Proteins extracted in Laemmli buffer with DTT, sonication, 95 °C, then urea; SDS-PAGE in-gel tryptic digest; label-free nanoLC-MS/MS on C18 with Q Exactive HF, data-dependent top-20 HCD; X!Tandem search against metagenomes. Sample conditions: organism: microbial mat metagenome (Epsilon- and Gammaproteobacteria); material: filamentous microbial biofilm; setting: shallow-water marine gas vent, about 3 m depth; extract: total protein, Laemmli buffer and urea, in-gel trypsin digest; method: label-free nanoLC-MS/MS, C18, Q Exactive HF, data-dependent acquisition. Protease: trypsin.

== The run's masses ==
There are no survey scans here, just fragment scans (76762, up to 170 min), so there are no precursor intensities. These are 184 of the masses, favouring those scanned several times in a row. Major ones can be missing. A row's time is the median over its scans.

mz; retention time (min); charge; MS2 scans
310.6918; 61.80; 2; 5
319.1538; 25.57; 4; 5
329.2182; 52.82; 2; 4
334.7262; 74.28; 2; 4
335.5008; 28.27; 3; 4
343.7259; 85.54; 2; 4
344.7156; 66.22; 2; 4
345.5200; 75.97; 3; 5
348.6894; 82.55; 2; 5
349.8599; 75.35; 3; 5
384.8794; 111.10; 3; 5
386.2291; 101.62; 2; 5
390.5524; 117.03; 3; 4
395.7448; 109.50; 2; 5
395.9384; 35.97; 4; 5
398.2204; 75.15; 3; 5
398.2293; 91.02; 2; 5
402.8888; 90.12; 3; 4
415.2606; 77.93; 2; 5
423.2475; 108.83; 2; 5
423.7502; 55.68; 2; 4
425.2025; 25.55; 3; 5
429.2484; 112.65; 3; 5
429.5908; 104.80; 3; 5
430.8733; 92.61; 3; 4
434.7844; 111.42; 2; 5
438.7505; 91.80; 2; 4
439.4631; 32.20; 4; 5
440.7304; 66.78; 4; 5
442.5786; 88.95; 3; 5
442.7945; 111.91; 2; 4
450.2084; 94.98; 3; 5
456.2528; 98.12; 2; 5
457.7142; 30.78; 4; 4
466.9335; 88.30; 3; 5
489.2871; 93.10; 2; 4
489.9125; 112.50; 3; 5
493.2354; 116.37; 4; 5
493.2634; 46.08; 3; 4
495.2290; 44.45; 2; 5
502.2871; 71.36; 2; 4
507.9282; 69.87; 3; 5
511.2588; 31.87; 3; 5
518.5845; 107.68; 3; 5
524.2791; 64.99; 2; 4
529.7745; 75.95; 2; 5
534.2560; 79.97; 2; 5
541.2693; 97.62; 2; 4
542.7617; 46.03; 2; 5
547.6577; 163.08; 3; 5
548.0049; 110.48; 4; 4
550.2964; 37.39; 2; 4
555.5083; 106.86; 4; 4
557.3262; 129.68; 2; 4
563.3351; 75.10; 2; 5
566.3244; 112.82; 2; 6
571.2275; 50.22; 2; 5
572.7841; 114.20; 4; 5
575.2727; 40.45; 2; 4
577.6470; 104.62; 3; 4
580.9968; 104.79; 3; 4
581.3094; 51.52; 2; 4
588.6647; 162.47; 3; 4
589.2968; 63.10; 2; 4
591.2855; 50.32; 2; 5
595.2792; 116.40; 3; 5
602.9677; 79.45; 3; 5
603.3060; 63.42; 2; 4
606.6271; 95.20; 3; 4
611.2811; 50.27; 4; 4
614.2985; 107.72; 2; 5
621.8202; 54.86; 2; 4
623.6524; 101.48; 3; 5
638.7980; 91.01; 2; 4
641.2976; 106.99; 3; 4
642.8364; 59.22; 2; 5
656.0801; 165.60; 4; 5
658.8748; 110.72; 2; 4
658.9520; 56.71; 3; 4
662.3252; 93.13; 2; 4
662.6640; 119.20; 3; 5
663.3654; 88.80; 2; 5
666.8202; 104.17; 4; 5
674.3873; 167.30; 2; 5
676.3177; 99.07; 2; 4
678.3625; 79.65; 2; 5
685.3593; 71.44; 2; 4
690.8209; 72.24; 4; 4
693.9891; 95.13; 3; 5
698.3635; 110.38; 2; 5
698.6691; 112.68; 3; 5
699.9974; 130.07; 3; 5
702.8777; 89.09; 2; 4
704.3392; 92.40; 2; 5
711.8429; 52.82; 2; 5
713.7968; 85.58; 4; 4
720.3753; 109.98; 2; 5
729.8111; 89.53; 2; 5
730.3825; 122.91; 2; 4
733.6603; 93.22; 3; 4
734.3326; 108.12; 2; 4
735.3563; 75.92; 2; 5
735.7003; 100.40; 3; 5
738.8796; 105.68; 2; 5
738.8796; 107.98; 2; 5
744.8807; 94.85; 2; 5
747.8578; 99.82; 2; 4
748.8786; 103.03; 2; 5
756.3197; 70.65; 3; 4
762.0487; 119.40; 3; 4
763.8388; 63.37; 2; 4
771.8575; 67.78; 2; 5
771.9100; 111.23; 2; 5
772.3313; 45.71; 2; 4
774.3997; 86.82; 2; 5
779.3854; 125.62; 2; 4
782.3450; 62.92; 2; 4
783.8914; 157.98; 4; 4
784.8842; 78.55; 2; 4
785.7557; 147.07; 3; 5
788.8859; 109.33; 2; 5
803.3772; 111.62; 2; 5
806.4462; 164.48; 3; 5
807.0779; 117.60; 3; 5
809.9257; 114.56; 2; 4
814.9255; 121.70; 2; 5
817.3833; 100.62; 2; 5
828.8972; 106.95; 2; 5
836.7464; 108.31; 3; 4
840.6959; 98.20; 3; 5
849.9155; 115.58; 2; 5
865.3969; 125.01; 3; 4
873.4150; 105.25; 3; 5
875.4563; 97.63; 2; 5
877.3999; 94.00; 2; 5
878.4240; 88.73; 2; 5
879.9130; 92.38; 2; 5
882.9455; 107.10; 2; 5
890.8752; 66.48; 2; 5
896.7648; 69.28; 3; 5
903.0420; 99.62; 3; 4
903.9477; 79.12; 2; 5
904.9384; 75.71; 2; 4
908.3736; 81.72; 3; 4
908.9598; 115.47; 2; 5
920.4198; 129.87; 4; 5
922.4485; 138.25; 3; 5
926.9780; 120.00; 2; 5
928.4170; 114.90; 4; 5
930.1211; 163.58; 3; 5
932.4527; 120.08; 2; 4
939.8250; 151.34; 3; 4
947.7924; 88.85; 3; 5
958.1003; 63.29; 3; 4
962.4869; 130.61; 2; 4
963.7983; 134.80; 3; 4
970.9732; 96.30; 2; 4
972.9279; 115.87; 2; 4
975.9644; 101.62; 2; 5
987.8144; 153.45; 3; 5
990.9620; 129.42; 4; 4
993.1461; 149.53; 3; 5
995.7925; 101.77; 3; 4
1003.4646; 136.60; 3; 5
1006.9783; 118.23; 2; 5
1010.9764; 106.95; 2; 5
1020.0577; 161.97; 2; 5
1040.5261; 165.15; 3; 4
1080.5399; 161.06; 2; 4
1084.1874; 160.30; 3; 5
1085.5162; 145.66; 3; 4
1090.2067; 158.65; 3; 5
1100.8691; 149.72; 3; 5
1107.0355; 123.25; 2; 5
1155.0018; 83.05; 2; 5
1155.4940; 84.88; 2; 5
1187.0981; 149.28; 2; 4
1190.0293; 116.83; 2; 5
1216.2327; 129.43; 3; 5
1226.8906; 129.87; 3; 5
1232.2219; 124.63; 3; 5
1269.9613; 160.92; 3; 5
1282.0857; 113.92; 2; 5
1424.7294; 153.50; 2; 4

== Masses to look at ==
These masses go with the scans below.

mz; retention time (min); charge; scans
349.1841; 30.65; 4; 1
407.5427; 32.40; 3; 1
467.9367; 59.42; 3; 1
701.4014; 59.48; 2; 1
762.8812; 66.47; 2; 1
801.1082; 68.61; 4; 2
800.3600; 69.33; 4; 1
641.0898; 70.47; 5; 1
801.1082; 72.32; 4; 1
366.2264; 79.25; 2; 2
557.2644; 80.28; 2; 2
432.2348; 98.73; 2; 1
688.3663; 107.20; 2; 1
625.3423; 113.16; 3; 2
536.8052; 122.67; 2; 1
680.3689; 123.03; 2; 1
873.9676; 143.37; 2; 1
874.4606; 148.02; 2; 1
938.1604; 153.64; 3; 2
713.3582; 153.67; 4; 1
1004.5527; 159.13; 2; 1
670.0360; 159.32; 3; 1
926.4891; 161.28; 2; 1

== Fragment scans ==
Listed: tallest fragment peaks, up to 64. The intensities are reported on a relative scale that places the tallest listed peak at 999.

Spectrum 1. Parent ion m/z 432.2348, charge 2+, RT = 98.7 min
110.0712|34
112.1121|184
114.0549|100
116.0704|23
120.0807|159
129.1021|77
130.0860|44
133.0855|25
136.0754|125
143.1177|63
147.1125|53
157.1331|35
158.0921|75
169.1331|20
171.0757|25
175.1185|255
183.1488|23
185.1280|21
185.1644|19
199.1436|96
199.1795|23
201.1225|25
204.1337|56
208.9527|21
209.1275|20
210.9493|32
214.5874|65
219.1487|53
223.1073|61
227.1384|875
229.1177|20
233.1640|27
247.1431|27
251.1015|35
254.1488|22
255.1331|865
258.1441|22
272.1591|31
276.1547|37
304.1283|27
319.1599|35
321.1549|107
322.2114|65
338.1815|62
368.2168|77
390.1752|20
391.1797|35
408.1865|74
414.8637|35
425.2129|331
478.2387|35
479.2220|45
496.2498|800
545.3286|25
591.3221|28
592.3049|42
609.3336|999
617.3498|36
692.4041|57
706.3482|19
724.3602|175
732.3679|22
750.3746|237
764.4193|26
Likeliest peptide: [Delta:H(2)C(2)]-LDLASYR
Confidence in the match: fairly high, 85%
Other contenders: none of these - very low, 15%
Annotation: 112.1121 a1; 136.0754 imm Y; 157.1331 int(LA-CO); 158.0921 y1-NH3; 175.1185 y1; 185.1280 int(LA); 201.1225 int(DL-CO); 223.1073 int(SY-CO); 227.1384 a2; 229.1177 int(DL); 251.1015 int(SY); 254.1488 int(LAS-H2O); 255.1331 b2; 272.1591 int(LAS); 321.1549 y2-NH3; 338.1815 y2; 368.2168 b3; 408.1865 y3-NH3; 425.2129 y3; 478.2387 y4-H2O; 479.2220 y4-NH3; 496.2498 y4; 591.3221 y5-H2O; 592.3049 y5-NH3; 609.3336 y5; 706.3482 y6-H2O; 724.3602 y6

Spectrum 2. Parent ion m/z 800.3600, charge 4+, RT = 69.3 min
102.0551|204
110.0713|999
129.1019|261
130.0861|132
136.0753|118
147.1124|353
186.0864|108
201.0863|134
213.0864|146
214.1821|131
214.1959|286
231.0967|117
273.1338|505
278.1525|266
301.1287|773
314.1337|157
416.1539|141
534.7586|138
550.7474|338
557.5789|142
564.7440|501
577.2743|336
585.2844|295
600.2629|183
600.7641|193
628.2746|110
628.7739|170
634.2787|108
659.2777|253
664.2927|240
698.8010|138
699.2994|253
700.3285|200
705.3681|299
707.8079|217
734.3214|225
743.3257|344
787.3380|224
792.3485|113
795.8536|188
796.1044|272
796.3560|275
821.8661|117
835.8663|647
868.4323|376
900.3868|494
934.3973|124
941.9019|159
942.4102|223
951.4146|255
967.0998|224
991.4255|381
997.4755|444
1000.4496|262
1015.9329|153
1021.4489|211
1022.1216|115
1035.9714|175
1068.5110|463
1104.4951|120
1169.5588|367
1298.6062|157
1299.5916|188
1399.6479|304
Likeliest peptide: unassigned

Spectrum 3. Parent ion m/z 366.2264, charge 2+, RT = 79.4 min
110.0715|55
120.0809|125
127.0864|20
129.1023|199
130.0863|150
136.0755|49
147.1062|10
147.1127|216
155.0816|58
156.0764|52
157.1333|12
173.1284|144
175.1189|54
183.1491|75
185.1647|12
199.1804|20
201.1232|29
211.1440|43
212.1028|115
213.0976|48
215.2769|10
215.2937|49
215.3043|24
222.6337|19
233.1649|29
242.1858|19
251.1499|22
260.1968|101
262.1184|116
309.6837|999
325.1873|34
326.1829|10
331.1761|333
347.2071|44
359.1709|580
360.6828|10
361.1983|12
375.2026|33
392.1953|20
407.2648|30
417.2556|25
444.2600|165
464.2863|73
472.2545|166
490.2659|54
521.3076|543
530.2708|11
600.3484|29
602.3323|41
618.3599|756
Likeliest peptide: IPGGFIK
Confidence in the match: fairly high, 95%
Annotation: 120.0809 imm F; 127.0864 int(PG-CO); 129.1023 y1-H2O; 130.0863 y1-NH3; 147.1127 y1; 155.0816 int(PG); 183.1491 a2; 211.1440 b2; 212.1028 int(PGG); 242.1858 y2-H2O; 260.1968 y2; 262.1184 int(GGF); 309.6837 y6²⁺; 325.1873 b4; 359.1709 int(PGGF); 375.2026 int(GGFI); 407.2648 y3; 444.2600 a5; 464.2863 y4; 472.2545 b5; 521.3076 y5; 618.3599 y6

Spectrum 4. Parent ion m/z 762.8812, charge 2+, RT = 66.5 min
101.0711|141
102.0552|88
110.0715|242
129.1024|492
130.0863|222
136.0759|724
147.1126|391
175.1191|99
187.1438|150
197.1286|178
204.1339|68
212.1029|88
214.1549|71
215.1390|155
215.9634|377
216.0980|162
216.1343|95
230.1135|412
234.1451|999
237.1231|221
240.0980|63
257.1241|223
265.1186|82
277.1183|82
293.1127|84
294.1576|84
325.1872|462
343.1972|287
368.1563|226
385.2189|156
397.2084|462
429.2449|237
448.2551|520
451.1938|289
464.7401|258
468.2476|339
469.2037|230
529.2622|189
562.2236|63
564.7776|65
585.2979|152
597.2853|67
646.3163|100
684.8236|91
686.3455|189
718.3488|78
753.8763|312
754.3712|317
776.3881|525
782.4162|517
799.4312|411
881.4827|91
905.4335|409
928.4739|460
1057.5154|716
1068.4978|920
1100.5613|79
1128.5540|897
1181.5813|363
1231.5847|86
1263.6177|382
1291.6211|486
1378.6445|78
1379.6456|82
Likeliest peptide: RIEADTLEEAYSK
Confidence in the match: high, 99%
Annotation: 102.0552 imm E; 129.1024 y1-H2O; 130.0863 y1-NH3; 136.0759 imm Y; 147.1126 y1; 187.1438 int(TL-CO); 197.1286 int(TL-H2O); 215.1390 int(TL); 216.1343 y2-H2O; 234.1451 y2; 397.2084 y3; 464.7401 b8²⁺; 468.2476 y4; 529.2622 b9²⁺; 564.7776 b10²⁺; 585.2979 b5; 597.2853 y5; 646.3163 b11²⁺; 684.8236 y12²⁺; 686.3455 b6; 753.8763 precursor-H2O²⁺; 754.3712 precursor-NH3²⁺; 799.4312 b7; 928.4739 b8; 1057.5154 b9; 1100.5613 a10; 1128.5540 b10; 1263.6177 a11; 1291.6211 b11; 1378.6445 b12; 1379.6456 b12 M+1

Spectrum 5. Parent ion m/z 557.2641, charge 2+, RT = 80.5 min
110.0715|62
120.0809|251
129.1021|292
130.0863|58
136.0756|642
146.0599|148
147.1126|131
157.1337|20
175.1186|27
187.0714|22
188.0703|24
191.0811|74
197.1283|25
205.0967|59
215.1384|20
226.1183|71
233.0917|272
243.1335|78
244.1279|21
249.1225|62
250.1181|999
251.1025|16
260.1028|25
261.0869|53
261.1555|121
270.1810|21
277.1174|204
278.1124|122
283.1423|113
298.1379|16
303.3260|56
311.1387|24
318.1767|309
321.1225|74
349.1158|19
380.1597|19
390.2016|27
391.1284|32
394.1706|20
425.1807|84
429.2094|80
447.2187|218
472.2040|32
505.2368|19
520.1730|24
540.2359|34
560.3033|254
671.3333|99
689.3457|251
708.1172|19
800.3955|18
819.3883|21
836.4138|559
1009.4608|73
Likeliest peptide: NYFEIEGNK
Confidence in the match: high, 99%
Annotation: 120.0809 imm F; 129.1021 y1-H2O; 130.0863 y1-NH3; 136.0756 imm Y; 147.1126 y1; 187.0714 int(EG); 215.1384 int(EI-CO); 243.1335 int(EI); 244.1279 y2-NH3; 249.1225 int(FE-CO); 250.1181 a2; 260.1028 b2-H2O; 261.0869 b2-NH3; 261.1555 y2; 277.1174 int(FE); 278.1124 b2; 283.1423 int(YF-CO); 311.1387 int(YF); 318.1767 y3; 390.2016 int(FEI); 425.1807 b3; 429.2094 y4-H2O; 447.2187 y4; 560.3033 y5; 671.3333 y6-H2O; 689.3457 y6; 819.3883 y7-NH3; 836.4138 y7

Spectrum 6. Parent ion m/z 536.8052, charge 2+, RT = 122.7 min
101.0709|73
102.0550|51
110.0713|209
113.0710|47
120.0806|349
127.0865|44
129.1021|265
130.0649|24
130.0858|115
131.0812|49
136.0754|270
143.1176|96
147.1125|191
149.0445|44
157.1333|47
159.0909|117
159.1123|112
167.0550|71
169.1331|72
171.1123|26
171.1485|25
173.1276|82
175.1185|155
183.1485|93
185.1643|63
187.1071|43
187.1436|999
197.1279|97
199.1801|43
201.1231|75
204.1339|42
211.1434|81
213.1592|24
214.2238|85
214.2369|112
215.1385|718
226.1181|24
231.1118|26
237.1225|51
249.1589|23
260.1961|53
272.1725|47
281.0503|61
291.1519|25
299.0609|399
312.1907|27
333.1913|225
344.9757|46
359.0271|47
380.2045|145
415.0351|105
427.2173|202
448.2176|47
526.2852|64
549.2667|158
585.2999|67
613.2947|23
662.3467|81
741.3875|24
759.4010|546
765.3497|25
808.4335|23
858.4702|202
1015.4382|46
Likeliest peptide: TIVPITDWK
Confidence in the match: high, 99%
Annotation: 129.1021 y1-H2O; 130.0858 y1-NH3; 147.1125 y1; 159.0909 imm W; 183.1485 int(PI-CO); 185.1643 int(IV-CO); 187.1436 a2; 197.1279 b2-H2O; 211.1434 int(PI); 213.1592 int(IV); 215.1385 b2; 312.1907 int(PIT); 333.1913 y2; 380.2045 y6²⁺; 427.2173 int(PITD); 448.2176 y3; 549.2667 y4; 613.2947 int(PITDW); 662.3467 y5; 741.3875 y6-H2O; 759.4010 y6; 858.4702 y7

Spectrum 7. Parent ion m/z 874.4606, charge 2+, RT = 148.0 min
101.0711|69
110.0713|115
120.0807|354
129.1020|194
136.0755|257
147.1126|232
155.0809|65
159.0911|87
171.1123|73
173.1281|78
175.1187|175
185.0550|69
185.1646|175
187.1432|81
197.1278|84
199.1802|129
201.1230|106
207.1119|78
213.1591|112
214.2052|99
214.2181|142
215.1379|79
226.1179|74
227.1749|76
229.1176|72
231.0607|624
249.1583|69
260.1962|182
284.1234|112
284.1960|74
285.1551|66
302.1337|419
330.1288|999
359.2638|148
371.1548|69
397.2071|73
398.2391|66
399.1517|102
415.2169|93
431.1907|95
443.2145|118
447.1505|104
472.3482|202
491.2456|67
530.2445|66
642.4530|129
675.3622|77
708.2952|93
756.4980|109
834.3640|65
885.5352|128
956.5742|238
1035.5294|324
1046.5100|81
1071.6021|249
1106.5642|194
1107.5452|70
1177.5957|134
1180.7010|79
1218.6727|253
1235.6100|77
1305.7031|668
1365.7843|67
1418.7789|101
Likeliest peptide: N[Deamidated]DVISFDAENGILVLK
Confidence in the match: high, 98%
Annotation: 120.0807 imm F; 129.1020 y1-H2O; 147.1126 y1; 171.1123 int(GI); 173.1281 int(IS-CO); 185.1646 int(VI-CO); 199.1802 int(IL-CO); 201.1230 int(IS); 213.1591 int(VI); 227.1749 int(IL); 231.0607 b2; 260.1962 y2; 284.1960 int(GIL); 285.1551 int(NGI); 302.1337 a3; 330.1288 b3; 359.2638 y3; 398.2391 int(NGIL); 415.2169 a4; 443.2145 b4; 472.3482 y4; 530.2445 b5; 642.4530 y6; 756.4980 y7; 885.5352 y8; 956.5742 y9; 1071.6021 y10; 1218.6727 y11; 1305.7031 y12; 1418.7789 y13

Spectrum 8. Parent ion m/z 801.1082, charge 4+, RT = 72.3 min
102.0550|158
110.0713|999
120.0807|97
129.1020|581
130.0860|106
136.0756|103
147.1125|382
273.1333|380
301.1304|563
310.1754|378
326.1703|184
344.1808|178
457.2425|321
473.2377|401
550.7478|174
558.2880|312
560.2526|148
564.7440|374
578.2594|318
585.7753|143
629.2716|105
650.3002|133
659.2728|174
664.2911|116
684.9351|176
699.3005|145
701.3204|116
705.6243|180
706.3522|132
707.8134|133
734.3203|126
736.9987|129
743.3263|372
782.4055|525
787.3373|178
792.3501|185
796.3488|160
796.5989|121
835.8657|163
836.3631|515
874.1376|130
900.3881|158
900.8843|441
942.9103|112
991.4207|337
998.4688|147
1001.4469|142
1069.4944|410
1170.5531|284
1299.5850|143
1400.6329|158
Likeliest peptide: HYDSGVQFGHAGASANAESETAEYKNNAM[Oxidation]K picked at isotope +1
Confidence in the match: fairly high, 90%
Annotation: 102.0550 imm E; 110.0713 imm H; 120.0807 imm F; 129.1020 y1-H2O; 130.0860 y1-NH3; 136.0756 imm Y; 147.1125 y1; 273.1333 a2; 301.1304 b2; 564.7440 b10²⁺; 659.2728 b6; 664.2911 b13²⁺; 699.3005 b14-NH3²⁺; 701.3204 y12²⁺; 707.8134 b14²⁺; 734.3203 b15-H2O²⁺; 743.3263 b15²⁺; 787.3373 b7; 792.3501 y14-H2O²⁺; 796.3488 precursor-H2O⁴⁺; 796.5989 precursor-NH3⁴⁺; 835.8657 b17²⁺; 836.3631 b17²⁺ M+1; 900.3881 b18²⁺; 900.8843 b18²⁺ M+1; 991.4207 b9; 1001.4469 y19²⁺

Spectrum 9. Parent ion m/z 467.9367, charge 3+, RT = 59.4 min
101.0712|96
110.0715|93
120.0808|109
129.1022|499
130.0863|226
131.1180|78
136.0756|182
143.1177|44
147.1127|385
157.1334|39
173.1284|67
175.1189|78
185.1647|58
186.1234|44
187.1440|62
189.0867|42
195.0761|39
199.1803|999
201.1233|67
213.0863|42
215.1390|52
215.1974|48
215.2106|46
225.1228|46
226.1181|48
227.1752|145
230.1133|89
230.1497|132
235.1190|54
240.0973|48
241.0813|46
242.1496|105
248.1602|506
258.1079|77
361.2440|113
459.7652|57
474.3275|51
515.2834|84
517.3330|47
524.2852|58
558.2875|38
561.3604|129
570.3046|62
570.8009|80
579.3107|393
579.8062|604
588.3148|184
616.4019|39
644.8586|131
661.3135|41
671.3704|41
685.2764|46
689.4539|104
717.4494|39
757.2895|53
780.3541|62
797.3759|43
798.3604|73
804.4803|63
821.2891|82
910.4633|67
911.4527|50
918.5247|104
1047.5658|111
Likeliest peptide: LIQENDKSLITK
Confidence in the match: high, 99%
Annotation: 101.0712 imm Q; 129.1022 y1-H2O; 130.0863 y1-NH3; 147.1127 y1; 173.1284 int(SL-CO); 187.1440 int(IT-CO); 199.1803 a2; 201.1233 int(SL); 215.1390 int(IT); 227.1752 b2; 230.1133 int(QE-CO); 230.1497 y2-H2O; 240.0973 int(QE-H2O); 242.1496 int(IQ); 248.1602 y2; 258.1079 int(QE); 361.2440 y3; 459.7652 y8²⁺; 474.3275 y4; 515.2834 y9-H2O²⁺; 524.2852 y9²⁺; 561.3604 y5; 579.3107 y10-H2O²⁺; 579.8062 y10-NH3²⁺; 588.3148 y10²⁺; 644.8586 y11²⁺; 689.4539 y6; 804.4803 y7; 910.4633 b8-H2O; 911.4527 b8-NH3; 918.5247 y8; 1047.5658 y9

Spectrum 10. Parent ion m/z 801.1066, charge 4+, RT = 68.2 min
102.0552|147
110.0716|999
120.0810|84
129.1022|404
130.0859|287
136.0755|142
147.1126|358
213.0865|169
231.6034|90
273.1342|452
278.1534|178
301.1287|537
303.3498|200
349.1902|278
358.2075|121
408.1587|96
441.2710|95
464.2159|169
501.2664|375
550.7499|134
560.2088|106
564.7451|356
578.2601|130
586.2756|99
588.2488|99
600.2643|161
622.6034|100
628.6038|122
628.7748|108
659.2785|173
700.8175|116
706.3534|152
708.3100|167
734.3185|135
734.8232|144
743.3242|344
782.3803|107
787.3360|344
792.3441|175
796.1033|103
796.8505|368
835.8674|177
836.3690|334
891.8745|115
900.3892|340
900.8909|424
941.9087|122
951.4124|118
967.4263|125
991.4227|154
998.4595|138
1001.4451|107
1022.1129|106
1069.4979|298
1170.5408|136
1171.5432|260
Likeliest peptide: HYDSGVQFGHAGASANAESETAEYKNNAM[Oxidation]K picked at isotope +1
Confidence in the match: fairly high, 90%
Annotation: 102.0552 imm E; 110.0716 imm H; 120.0810 imm F; 129.1022 y1-H2O; 130.0859 y1-NH3; 136.0755 imm Y; 147.1126 y1; 231.6034 y4-NH3²⁺; 273.1342 a2; 301.1287 b2; 560.2088 b5; 564.7451 b10²⁺; 600.2643 b11²⁺; 628.7748 b12²⁺; 659.2785 b6; 734.3185 b15-H2O²⁺; 734.8232 b15-H2O²⁺ M+1; 743.3242 b15²⁺; 787.3360 b7; 835.8674 b17²⁺; 836.3690 b17²⁺ M+1; 891.8745 b18-NH3²⁺; 900.3892 b18²⁺; 900.8909 b18²⁺ M+1; 967.4263 y28³⁺; 991.4227 b9; 1001.4451 y19²⁺

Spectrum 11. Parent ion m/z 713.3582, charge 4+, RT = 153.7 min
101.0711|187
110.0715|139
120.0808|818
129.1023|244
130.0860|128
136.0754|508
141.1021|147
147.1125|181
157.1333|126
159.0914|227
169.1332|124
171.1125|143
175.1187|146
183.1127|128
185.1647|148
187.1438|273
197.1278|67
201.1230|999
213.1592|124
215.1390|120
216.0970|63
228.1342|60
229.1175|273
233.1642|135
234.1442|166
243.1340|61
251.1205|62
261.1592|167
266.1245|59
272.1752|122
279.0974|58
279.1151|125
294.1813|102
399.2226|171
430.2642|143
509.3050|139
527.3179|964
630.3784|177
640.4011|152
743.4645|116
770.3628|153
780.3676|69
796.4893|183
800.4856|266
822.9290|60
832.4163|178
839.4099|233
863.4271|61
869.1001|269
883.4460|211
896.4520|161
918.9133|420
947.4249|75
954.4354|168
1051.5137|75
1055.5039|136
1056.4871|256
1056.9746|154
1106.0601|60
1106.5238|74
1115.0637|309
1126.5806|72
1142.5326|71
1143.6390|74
Likeliest peptide: DLQAGHPNNIIFLSYDAFGVIPPVSK and a calcium ion in place of two protons (+37.947 Da), position not fixed by the fragments
Confidence in the match: fairly high, 90%
Annotation: 101.0711 imm Q; 110.0715 imm H; 120.0808 imm F; 129.1023 y1-H2O; 130.0860 y1-NH3; 136.0754 imm Y; 147.1125 y1; 169.1332 int(PV-CO); 185.1647 int(VI-CO); 197.1278 int(PV); 201.1230 a2; 213.1592 int(VI); 228.1342 int(NI); 229.1175 b2; 233.1642 int(IF-CO); 234.1442 y2; 261.1592 int(IF); 266.1245 int(AGH); 294.1813 int(PPV); 430.2642 y4; 509.3050 y5-H2O; 527.3179 y5; 640.4011 y6; 796.4893 y8; 839.4099 y15²⁺; 918.9133 b16²⁺; 947.4249 b9; 954.4354 b17²⁺; 1106.0601 y20-H2O²⁺; 1115.0637 y20²⁺

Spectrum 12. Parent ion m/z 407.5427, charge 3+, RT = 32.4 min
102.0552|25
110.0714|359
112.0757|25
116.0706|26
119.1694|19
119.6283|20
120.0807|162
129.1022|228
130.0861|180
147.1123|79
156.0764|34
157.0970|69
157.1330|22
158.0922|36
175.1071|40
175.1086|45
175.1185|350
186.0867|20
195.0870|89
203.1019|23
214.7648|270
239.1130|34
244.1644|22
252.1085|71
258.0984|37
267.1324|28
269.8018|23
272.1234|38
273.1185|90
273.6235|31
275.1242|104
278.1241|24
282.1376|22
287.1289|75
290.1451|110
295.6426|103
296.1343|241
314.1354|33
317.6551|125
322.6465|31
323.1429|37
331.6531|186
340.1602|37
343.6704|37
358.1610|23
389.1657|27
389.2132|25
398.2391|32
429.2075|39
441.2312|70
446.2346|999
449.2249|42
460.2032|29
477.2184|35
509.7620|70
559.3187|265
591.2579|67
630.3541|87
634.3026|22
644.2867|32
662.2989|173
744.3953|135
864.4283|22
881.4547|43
Likeliest peptide: TTHHNALGVDR
Confidence in the match: high, 99%
Annotation: 110.0714 imm H; 129.1022 int(GV-CO); 157.0970 int(GV); 158.0922 y1-NH3; 175.1071 a2; 175.1185 y1; 186.0867 int(NA); 203.1019 b2; 239.1130 b4²⁺; 252.1085 int(HN); 272.1234 int(GVD); 273.1185 y2-NH3; 275.1242 int(HH); 287.1289 b5-H2O²⁺; 290.1451 y2; 296.1343 b5²⁺; 322.6465 b6-H2O²⁺; 323.1429 b6-NH3²⁺; 331.6531 b6²⁺; 340.1602 b3; 389.1657 int(HHN); 389.2132 y3; 429.2075 y4-NH3; 441.2312 y8²⁺; 446.2346 y4; 449.2249 a4; 460.2032 int(HHNA); 477.2184 b4; 509.7620 y9²⁺; 559.3187 y5; 591.2579 b5; 630.3541 y6; 634.3026 a6; 644.2867 b6-H2O; 662.2989 b6; 744.3953 y7; 864.4283 y8-NH3; 881.4547 y8

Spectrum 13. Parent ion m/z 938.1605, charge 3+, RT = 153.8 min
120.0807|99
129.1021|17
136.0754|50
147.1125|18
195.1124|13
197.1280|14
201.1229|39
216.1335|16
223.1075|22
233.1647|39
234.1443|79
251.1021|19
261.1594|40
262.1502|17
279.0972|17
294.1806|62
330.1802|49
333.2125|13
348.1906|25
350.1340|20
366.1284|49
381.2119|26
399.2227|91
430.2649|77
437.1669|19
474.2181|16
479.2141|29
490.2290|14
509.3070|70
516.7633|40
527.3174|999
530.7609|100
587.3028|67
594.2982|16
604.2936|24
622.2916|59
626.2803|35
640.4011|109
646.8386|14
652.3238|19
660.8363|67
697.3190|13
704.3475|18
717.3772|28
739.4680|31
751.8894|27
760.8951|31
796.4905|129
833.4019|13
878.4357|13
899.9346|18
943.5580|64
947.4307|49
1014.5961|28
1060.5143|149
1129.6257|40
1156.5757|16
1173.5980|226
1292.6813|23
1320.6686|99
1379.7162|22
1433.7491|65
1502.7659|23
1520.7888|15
Relative to scan 11, the neutral mass is about 37.94 Da lighter. Shared peaks include scan 11's b9, y1, y2, y4, y5, y6 and y8. Shifted by that mass, divided by the ion's charge: scan 11's b16²⁺ to 899.9346.
Likeliest peptide: DLQAGHPNNIIFLSYDAFGVIPPVSK
Confidence in the match: high, 99%
Annotation: 120.0807 imm F; 129.1021 y1-H2O; 136.0754 imm Y; 147.1125 y1; 195.1124 int(PP); 197.1280 int(PV); 201.1229 a2; 216.1335 y2-H2O; 223.1075 int(SY-CO); 233.1647 int(IF-CO); 234.1443 y2; 251.1021 int(SY); 261.1594 int(IF); 279.0972 int(YD); 294.1806 int(PPV); 330.1802 int(FLS-H2O); 333.2125 y3; 348.1906 int(FLS); 350.1340 int(YDA); 366.1284 int(SYD); 381.2119 int(PPVS); 430.2649 y4; 437.1669 int(SYDA); 474.2181 b9²⁺; 479.2141 int(LSYD); 509.3070 y5-H2O; 527.3174 y5; 530.7609 b10²⁺; 587.3028 b11²⁺; 594.2982 a6; 622.2916 b6; 640.4011 y6; 652.3238 b12-NH3²⁺; 660.8363 b12²⁺; 717.3772 b13²⁺; 739.4680 y7; 751.8894 b14-H2O²⁺; 760.8951 b14²⁺; 796.4905 y8; 899.9346 b16²⁺; 943.5580 y9; 947.4307 b9; 1014.5961 y10; 1060.5143 b10; 1129.6257 y11; 1156.5757 b11-NH3; 1173.5980 b11; 1292.6813 y12; 1320.6686 b12; 1379.7162 y13; 1433.7491 b13; 1502.7659 b14-H2O; 1520.7888 b14

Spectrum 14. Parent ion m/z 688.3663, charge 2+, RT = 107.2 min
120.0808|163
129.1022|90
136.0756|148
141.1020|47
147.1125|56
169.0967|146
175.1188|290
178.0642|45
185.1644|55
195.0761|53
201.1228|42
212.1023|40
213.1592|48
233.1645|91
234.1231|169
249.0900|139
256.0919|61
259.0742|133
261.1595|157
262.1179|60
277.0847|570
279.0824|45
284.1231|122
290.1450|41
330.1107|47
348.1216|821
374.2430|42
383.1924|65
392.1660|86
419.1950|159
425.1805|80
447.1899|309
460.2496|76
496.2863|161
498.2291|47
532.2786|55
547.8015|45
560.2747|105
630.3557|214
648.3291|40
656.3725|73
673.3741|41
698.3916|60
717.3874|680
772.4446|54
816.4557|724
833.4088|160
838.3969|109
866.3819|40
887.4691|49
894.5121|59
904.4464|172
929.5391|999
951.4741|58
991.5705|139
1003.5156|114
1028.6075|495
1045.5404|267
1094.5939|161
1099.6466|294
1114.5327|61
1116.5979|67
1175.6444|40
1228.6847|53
Likeliest peptide: M[Oxidation]EAVLVSGIAVDR
Confidence in the match: high, 99%
Annotation: 175.1188 y1; 185.1644 int(VL-CO); 213.1592 int(VL); 249.0900 a2; 259.0742 b2-H2O; 277.0847 b2; 284.1231 b3-CH4SO; 290.1450 y2; 330.1107 b3-H2O; 348.1216 b3; 383.1924 b4-CH4SO; 419.1950 a4; 447.1899 b4; 460.2496 y4; 532.2786 a5; 560.2747 b5; 630.3557 y6; 717.3874 y7; 816.4557 y8; 929.5391 y9; 1028.6075 y10; 1099.6466 y11; 1228.6847 y12

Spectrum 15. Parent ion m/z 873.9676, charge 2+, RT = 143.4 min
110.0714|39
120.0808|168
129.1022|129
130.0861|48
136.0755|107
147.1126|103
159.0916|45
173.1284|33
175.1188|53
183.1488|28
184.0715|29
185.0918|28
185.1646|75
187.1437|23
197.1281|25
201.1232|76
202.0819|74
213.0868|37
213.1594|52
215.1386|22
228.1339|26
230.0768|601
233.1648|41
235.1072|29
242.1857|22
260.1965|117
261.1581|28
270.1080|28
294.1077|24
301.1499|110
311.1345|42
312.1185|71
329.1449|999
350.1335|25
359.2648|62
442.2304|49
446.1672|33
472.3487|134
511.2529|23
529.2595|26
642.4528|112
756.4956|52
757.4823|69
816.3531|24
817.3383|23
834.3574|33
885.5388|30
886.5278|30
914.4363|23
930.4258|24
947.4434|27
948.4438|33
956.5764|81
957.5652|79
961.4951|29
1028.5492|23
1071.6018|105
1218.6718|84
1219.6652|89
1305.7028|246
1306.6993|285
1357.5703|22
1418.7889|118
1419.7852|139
Against scan 7, the neutral mass is about 0.99 Da lighter. The peaks in common include that scan's y6, y7, y8, y9, y10, y11, y12 and y13. Shifted by that mass: that scan's b2 to 230.0768, b3 to 329.1449, b4 to 442.2304, b5 to 529.2595.
Likeliest peptide: NDVISFDAENGILVLK
Confidence in the match: high, 99%
Annotation: 120.0808 imm F; 129.1022 y1-H2O; 130.0861 y1-NH3; 147.1126 y1; 173.1284 int(IS-CO); 185.1646 int(VI-CO); 201.1232 int(IS); 202.0819 a2; 213.1594 int(VI); 230.0768 b2; 235.1072 int(SF); 242.1857 y2-H2O; 260.1965 y2; 301.1499 a3; 311.1345 b3-H2O; 312.1185 b3-NH3; 329.1449 b3; 350.1335 int(SFD); 359.2648 y3; 442.2304 b4; 472.3487 y4; 511.2529 b5-H2O; 529.2595 b5; 642.4528 y6; 756.4956 y7; 885.5388 y8; 956.5764 y9; 1071.6018 y10; 1218.6718 y11; 1219.6652 y11 M+1; 1305.7028 y12; 1306.6993 y12 M+1; 1418.7889 y13; 1419.7852 y13 M+1

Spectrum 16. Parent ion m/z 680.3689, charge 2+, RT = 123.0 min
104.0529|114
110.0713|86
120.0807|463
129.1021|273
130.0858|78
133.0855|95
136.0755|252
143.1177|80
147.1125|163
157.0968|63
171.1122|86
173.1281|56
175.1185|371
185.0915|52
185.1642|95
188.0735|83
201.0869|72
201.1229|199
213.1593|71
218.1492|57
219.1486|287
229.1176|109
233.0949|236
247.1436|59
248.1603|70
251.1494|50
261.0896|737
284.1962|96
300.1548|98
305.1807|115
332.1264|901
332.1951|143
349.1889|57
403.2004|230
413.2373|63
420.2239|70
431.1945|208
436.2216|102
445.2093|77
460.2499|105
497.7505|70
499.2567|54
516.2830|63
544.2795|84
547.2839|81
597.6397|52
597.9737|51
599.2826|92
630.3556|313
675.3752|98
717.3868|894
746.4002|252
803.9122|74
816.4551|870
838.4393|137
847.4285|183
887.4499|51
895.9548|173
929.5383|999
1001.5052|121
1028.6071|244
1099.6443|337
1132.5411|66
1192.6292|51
Relative to scan 14, this peptide measures about 15.99 Da lighter. Recurring here: scan 14's y1, y4, y6, y7, y8, y9, y10 and y11. Shifted by that mass: scan 14's b2 to 261.0896, b3 to 332.1264, b4 to 431.1945, b5 to 544.2795.
Likeliest peptide: MEAVLVSGIAVDR
Confidence in the match: high, 99%
Annotation: 104.0529 imm M; 143.1177 int(AV-CO); 171.1122 int(AV); 175.1185 y1; 185.1642 int(VL-CO); 201.0869 int(EA); 213.1593 int(VL); 233.0949 a2; 261.0896 b2; 284.1962 int(AVL); 300.1548 int(EAV); 332.1264 b3; 403.2004 a4; 413.2373 int(EAVL); 431.1945 b4; 460.2499 y4; 516.2830 a5; 544.2795 b5; 630.3556 y6; 717.3868 y7; 816.4551 y8; 929.5383 y9; 1028.6071 y10; 1099.6443 y11

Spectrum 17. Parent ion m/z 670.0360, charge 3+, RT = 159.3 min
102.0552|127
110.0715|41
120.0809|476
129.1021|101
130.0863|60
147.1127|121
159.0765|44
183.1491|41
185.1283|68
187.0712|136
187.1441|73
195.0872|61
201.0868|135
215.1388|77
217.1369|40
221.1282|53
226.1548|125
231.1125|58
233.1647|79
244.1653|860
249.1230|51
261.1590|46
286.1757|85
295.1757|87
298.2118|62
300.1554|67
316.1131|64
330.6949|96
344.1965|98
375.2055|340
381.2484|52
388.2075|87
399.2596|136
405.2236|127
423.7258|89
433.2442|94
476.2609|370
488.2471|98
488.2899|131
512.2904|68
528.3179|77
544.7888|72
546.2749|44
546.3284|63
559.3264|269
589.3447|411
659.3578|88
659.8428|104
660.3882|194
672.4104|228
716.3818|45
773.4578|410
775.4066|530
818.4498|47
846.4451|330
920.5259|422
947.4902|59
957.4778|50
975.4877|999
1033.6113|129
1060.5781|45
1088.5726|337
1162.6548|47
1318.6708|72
Likeliest peptide: HGPIALADAELFTIALMPK
Confidence in the match: high, 99%
Annotation: 102.0552 imm E; 110.0715 imm H; 120.0809 imm F; 129.1021 y1-H2O; 130.0863 y1-NH3; 147.1127 y1; 159.0765 int(AD-CO); 185.1283 int(IA); 187.0712 int(AD); 187.1441 int(TI-CO); 195.0872 b2; 201.0868 int(AE); 215.1388 int(TI); 221.1282 int(FT-CO); 226.1548 y2-H2O; 231.1125 int(FT-H2O); 233.1647 int(LF-CO); 244.1653 y2; 249.1230 int(FT); 261.1590 int(LF); 286.1757 int(TIA); 295.1757 b6²⁺; 298.2118 int(IAL); 300.1554 int(LAD); 316.1131 int(DAE); 330.6949 b7²⁺; 375.2055 y3; 388.2075 b8²⁺; 399.2596 int(TIAL); 405.2236 b4; 423.7258 b9²⁺; 433.2442 int(FTIA); 476.2609 b5; 488.2471 b10²⁺; 488.2899 y4; 544.7888 b11²⁺; 559.3264 y5; 589.3447 b6; 659.8428 b13-H2O²⁺; 660.3882 b7; 672.4104 y6; 716.3818 b14-H2O²⁺; 773.4578 y7; 775.4066 b8; 818.4498 a9; 846.4451 b9; 920.5259 y8; 947.4902 a10; 957.4778 b10-H2O; 975.4877 b10; 1033.6113 y9; 1060.5781 a11; 1088.5726 b11; 1162.6548 y10; 1318.6708 b13-H2O

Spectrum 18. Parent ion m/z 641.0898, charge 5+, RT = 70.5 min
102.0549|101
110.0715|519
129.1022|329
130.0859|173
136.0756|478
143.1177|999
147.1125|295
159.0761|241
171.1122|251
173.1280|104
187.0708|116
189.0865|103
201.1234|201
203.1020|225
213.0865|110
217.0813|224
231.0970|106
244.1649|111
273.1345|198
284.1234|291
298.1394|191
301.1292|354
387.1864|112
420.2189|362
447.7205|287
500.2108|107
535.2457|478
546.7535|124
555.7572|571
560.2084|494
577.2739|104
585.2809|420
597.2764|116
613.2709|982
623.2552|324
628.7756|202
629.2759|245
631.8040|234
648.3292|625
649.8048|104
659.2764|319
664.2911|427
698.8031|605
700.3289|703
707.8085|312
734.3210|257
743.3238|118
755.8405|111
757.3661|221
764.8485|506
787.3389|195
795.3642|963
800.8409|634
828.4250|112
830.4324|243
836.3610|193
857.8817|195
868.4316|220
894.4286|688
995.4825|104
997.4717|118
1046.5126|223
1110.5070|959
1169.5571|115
Likeliest peptide: HYDSGVQFGHAGASAN[Deamidated]AESETAEYKNNAM[Oxidation]K
Confidence in the match: medium, 75%
Other contenders: HYDSGVQFGHAGASANAESETAEYKNNAM[Oxidation]K picked at isotope +1 - very low, 10%
The extra dalton could be deamidation or an isotope peak.
Annotation (top candidate): 102.0549 imm E; 110.0715 imm H; 129.1022 y1-H2O; 130.0859 y1-NH3; 136.0756 imm Y; 147.1125 y1; 273.1345 a2; 301.1292 b2; 560.2084 b5; 628.7756 b12²⁺; 629.2759 b12²⁺ M+1; 659.2764 b6; 664.2911 b13²⁺; 698.8031 b14-H2O²⁺; 707.8085 b14²⁺; 734.3210 b15-H2O²⁺; 743.3238 b15²⁺; 787.3389 b7; 800.8409 b16²⁺; 836.3610 b17²⁺

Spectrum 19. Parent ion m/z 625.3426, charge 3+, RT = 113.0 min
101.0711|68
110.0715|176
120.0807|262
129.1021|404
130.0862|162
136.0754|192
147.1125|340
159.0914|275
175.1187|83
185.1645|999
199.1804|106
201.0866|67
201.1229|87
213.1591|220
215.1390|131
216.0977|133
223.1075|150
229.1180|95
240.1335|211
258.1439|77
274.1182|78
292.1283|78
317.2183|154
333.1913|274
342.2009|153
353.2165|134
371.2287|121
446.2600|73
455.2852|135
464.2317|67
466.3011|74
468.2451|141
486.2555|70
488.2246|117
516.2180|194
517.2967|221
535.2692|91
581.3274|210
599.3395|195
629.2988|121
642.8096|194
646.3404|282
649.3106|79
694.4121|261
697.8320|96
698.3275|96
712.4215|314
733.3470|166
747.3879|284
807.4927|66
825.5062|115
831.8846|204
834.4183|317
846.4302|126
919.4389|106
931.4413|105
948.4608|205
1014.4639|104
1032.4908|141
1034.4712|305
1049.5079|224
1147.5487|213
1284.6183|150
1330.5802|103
Likeliest peptide: ENIDILLINSTEAEAVK picked at isotope +2
Confidence in the match: fairly high, 90%
Annotation: 129.1021 y1-H2O; 130.0862 y1-NH3; 147.1125 y1; 216.0977 a2; 317.2183 y3; 342.2009 int(IDI); 446.2600 y4; 455.2852 int(IDIL); 517.2967 y5; 646.3404 y6; 747.3879 y7; 834.4183 y8; 931.4413 y9-NH3; 948.4608 y9

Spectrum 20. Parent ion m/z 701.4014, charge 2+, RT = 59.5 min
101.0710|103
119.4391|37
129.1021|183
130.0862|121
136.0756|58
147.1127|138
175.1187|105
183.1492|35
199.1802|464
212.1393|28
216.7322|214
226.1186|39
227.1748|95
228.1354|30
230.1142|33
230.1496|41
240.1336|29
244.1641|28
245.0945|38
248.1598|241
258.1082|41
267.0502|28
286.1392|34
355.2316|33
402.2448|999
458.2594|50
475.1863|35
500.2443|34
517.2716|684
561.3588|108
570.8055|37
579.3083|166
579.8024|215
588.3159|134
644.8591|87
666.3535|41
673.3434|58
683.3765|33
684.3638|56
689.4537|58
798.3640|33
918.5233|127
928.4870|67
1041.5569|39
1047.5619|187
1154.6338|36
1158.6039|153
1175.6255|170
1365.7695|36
Same neutral mass as scan 9, at another charge and at about the same time. The peaks in common include scan 9's y1, y2, y5, y6, y8, y9, y10²⁺ and y11²⁺.
Likeliest peptide: LIQENDKSLITK
Confidence in the match: high, 99%
Annotation: 101.0710 imm Q; 129.1021 y1-H2O; 130.0862 y1-NH3; 147.1127 y1; 199.1802 a2; 227.1748 b2; 230.1142 int(QE-CO); 230.1496 y2-H2O; 248.1598 y2; 258.1082 int(QE); 355.2316 b3; 561.3588 y5; 579.3083 y10-H2O²⁺; 579.8024 y10-NH3²⁺; 588.3159 y10²⁺; 644.8591 y11²⁺; 689.4537 y6; 918.5233 y8; 1041.5569 b9; 1047.5619 y9; 1154.6338 b10; 1158.6039 y10-NH3; 1175.6255 y10

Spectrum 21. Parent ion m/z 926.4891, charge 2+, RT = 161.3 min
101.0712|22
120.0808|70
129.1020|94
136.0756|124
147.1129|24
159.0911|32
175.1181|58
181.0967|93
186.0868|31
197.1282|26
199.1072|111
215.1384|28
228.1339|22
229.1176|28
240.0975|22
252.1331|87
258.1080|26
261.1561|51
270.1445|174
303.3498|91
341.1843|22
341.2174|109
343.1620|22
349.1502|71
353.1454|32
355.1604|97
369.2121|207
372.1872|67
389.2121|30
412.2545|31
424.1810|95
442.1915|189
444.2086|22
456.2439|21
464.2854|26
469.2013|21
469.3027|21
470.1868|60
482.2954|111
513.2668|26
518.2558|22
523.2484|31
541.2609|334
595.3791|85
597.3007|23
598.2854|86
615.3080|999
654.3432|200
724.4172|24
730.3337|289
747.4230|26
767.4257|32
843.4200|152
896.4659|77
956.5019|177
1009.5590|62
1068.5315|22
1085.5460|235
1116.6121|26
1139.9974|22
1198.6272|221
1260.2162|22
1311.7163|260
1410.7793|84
Likeliest peptide: GDPTAVLLEILDPEQNK
Confidence in the match: high, 99%
Annotation: 101.0712 imm Q; 129.1020 y1-H2O; 147.1129 y1; 181.0967 int(PT-H2O); 199.1072 int(PT); 229.1176 int(LD); 240.0975 int(EQ-H2O); 252.1331 int(PTA-H2O); 258.1080 int(EQ); 261.1561 y2; 270.1445 int(PTA); 353.1454 b4-H2O; 355.1604 int(PEQ); 369.2121 int(PTAV); 372.1872 y3-NH3; 389.2121 y3; 424.1810 b5-H2O; 442.1915 b5; 469.2013 int(PEQN); 469.3027 int(LLEI); 470.1868 int(DPEQ); 482.2954 int(PTAVL); 513.2668 a6; 518.2558 y4; 523.2484 b6-H2O; 541.2609 b6; 595.3791 int(PTAVLL); 597.3007 y5-H2O; 598.2854 y5-NH3; 615.3080 y5; 654.3432 b7; 730.3337 y6; 767.4257 b8; 843.4200 y7; 896.4659 b9; 956.5019 y8; 1009.5590 b10; 1085.5460 y9; 1198.6272 y10; 1311.7163 y11; 1410.7793 y12

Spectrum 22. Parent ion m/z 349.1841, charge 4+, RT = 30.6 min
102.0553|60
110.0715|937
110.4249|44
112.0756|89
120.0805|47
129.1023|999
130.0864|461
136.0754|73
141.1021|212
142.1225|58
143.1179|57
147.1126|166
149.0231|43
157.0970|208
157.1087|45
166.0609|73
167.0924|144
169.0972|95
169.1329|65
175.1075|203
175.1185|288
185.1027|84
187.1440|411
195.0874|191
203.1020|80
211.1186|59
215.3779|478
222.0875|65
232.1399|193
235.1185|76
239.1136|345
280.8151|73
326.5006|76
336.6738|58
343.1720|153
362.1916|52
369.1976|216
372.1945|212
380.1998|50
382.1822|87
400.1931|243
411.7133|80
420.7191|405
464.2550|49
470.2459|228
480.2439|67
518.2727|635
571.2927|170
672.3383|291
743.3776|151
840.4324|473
Likeliest peptide: TTITHPATTTHGR
Confidence in the match: high, 99%
Annotation: 110.0715 imm H; 141.1021 int(PA-CO); 157.1087 y1-H2O; 167.0924 int(HG-CO); 169.0972 int(PA); 175.1075 a2; 175.1185 y1; 185.1027 y3²⁺; 195.0874 int(HG); 203.1020 b2; 211.1186 int(TH-CO); 232.1399 y2; 235.1185 int(HP); 239.1136 int(TH); 280.8151 y8³⁺; 326.5006 y9³⁺; 336.6738 y6²⁺; 369.1976 y3; 372.1945 y7²⁺; 411.7133 y8-H2O²⁺; 420.7191 y8²⁺; 470.2459 y4; 480.2439 y9-H2O²⁺; 571.2927 y5; 672.3383 y6; 743.3776 y7; 840.4324 y8

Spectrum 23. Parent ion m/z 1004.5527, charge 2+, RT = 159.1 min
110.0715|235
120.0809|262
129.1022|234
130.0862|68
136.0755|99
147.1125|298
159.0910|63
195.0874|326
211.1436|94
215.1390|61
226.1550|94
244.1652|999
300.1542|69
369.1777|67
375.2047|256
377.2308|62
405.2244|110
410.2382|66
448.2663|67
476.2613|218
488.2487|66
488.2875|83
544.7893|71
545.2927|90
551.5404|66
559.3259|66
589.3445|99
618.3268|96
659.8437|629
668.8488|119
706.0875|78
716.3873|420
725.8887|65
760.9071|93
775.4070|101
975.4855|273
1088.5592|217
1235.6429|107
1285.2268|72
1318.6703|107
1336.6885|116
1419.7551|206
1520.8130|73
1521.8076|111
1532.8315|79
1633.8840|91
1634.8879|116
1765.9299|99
The same neutral mass as scan 17, at another charge and at about the same time. Shared peaks include scan 17's b10²⁺, b11, b11²⁺, y1, y2, y3, y4 and y5.
Likeliest peptide: HGPIALADAELFTIALMPK
Confidence in the match: high, 99%
Annotation: 110.0715 imm H; 120.0809 imm F; 129.1022 y1-H2O; 130.0862 y1-NH3; 147.1125 y1; 195.0874 b2; 211.1436 int(PI); 215.1390 int(TI); 226.1550 y2-H2O; 244.1652 y2; 300.1542 int(LAD); 375.2047 y3; 377.2308 a4; 405.2244 b4; 448.2663 a5; 476.2613 b5; 488.2487 b10²⁺; 488.2875 y4; 544.7893 b11²⁺; 545.2927 b11²⁺ M+1; 559.3259 y5; 589.3445 b6; 618.3268 b12²⁺; 659.8437 b13-H2O²⁺; 668.8488 b13²⁺; 716.3873 b14-H2O²⁺; 760.9071 b15²⁺; 775.4070 b8; 975.4855 b10; 1088.5592 b11; 1235.6429 b12; 1318.6703 b13-H2O; 1336.6885 b13; 1419.7551 y13; 1520.8130 b15; 1521.8076 b15 M+1; 1532.8315 y14; 1633.8840 b16; 1634.8879 b16 M+1

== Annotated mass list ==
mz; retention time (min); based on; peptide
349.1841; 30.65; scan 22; TTITHPATTTHGR
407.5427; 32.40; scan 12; TTHHNALGVDR
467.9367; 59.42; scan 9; LIQENDKSLITK
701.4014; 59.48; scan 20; LIQENDKSLITK
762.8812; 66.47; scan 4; RIEADTLEEAYSK
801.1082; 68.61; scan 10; HYDSGVQFGHAGASANAESETAEYKNNAM[Oxidation]K picked at isotope +1
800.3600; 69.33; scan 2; unassigned
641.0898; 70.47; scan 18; HYDSGVQFGHAGASAN[Deamidated]AESETAEYKNNAM[Oxidation]K (uncertain)
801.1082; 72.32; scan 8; HYDSGVQFGHAGASANAESETAEYKNNAM[Oxidation]K picked at isotope +1
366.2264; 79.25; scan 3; IPGGFIK
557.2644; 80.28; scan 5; NYFEIEGNK
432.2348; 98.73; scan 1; [Delta:H(2)C(2)]-LDLASYR
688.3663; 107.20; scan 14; M[Oxidation]EAVLVSGIAVDR
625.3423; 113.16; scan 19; ENIDILLINSTEAEAVK picked at isotope +2
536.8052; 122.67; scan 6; TIVPITDWK
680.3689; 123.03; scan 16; MEAVLVSGIAVDR
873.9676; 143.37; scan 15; NDVISFDAENGILVLK
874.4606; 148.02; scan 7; N[Deamidated]DVISFDAENGILVLK
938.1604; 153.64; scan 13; DLQAGHPNNIIFLSYDAFGVIPPVSK
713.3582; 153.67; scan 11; DLQAGHPNNIIFLSYDAFGVIPPVSK, carrying a calcium ion in place of two protons (+37.947 Da) at an undetermined site
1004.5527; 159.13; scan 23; HGPIALADAELFTIALMPK
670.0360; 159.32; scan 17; HGPIALADAELFTIALMPK
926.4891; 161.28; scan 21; GDPTAVLLEILDPEQNK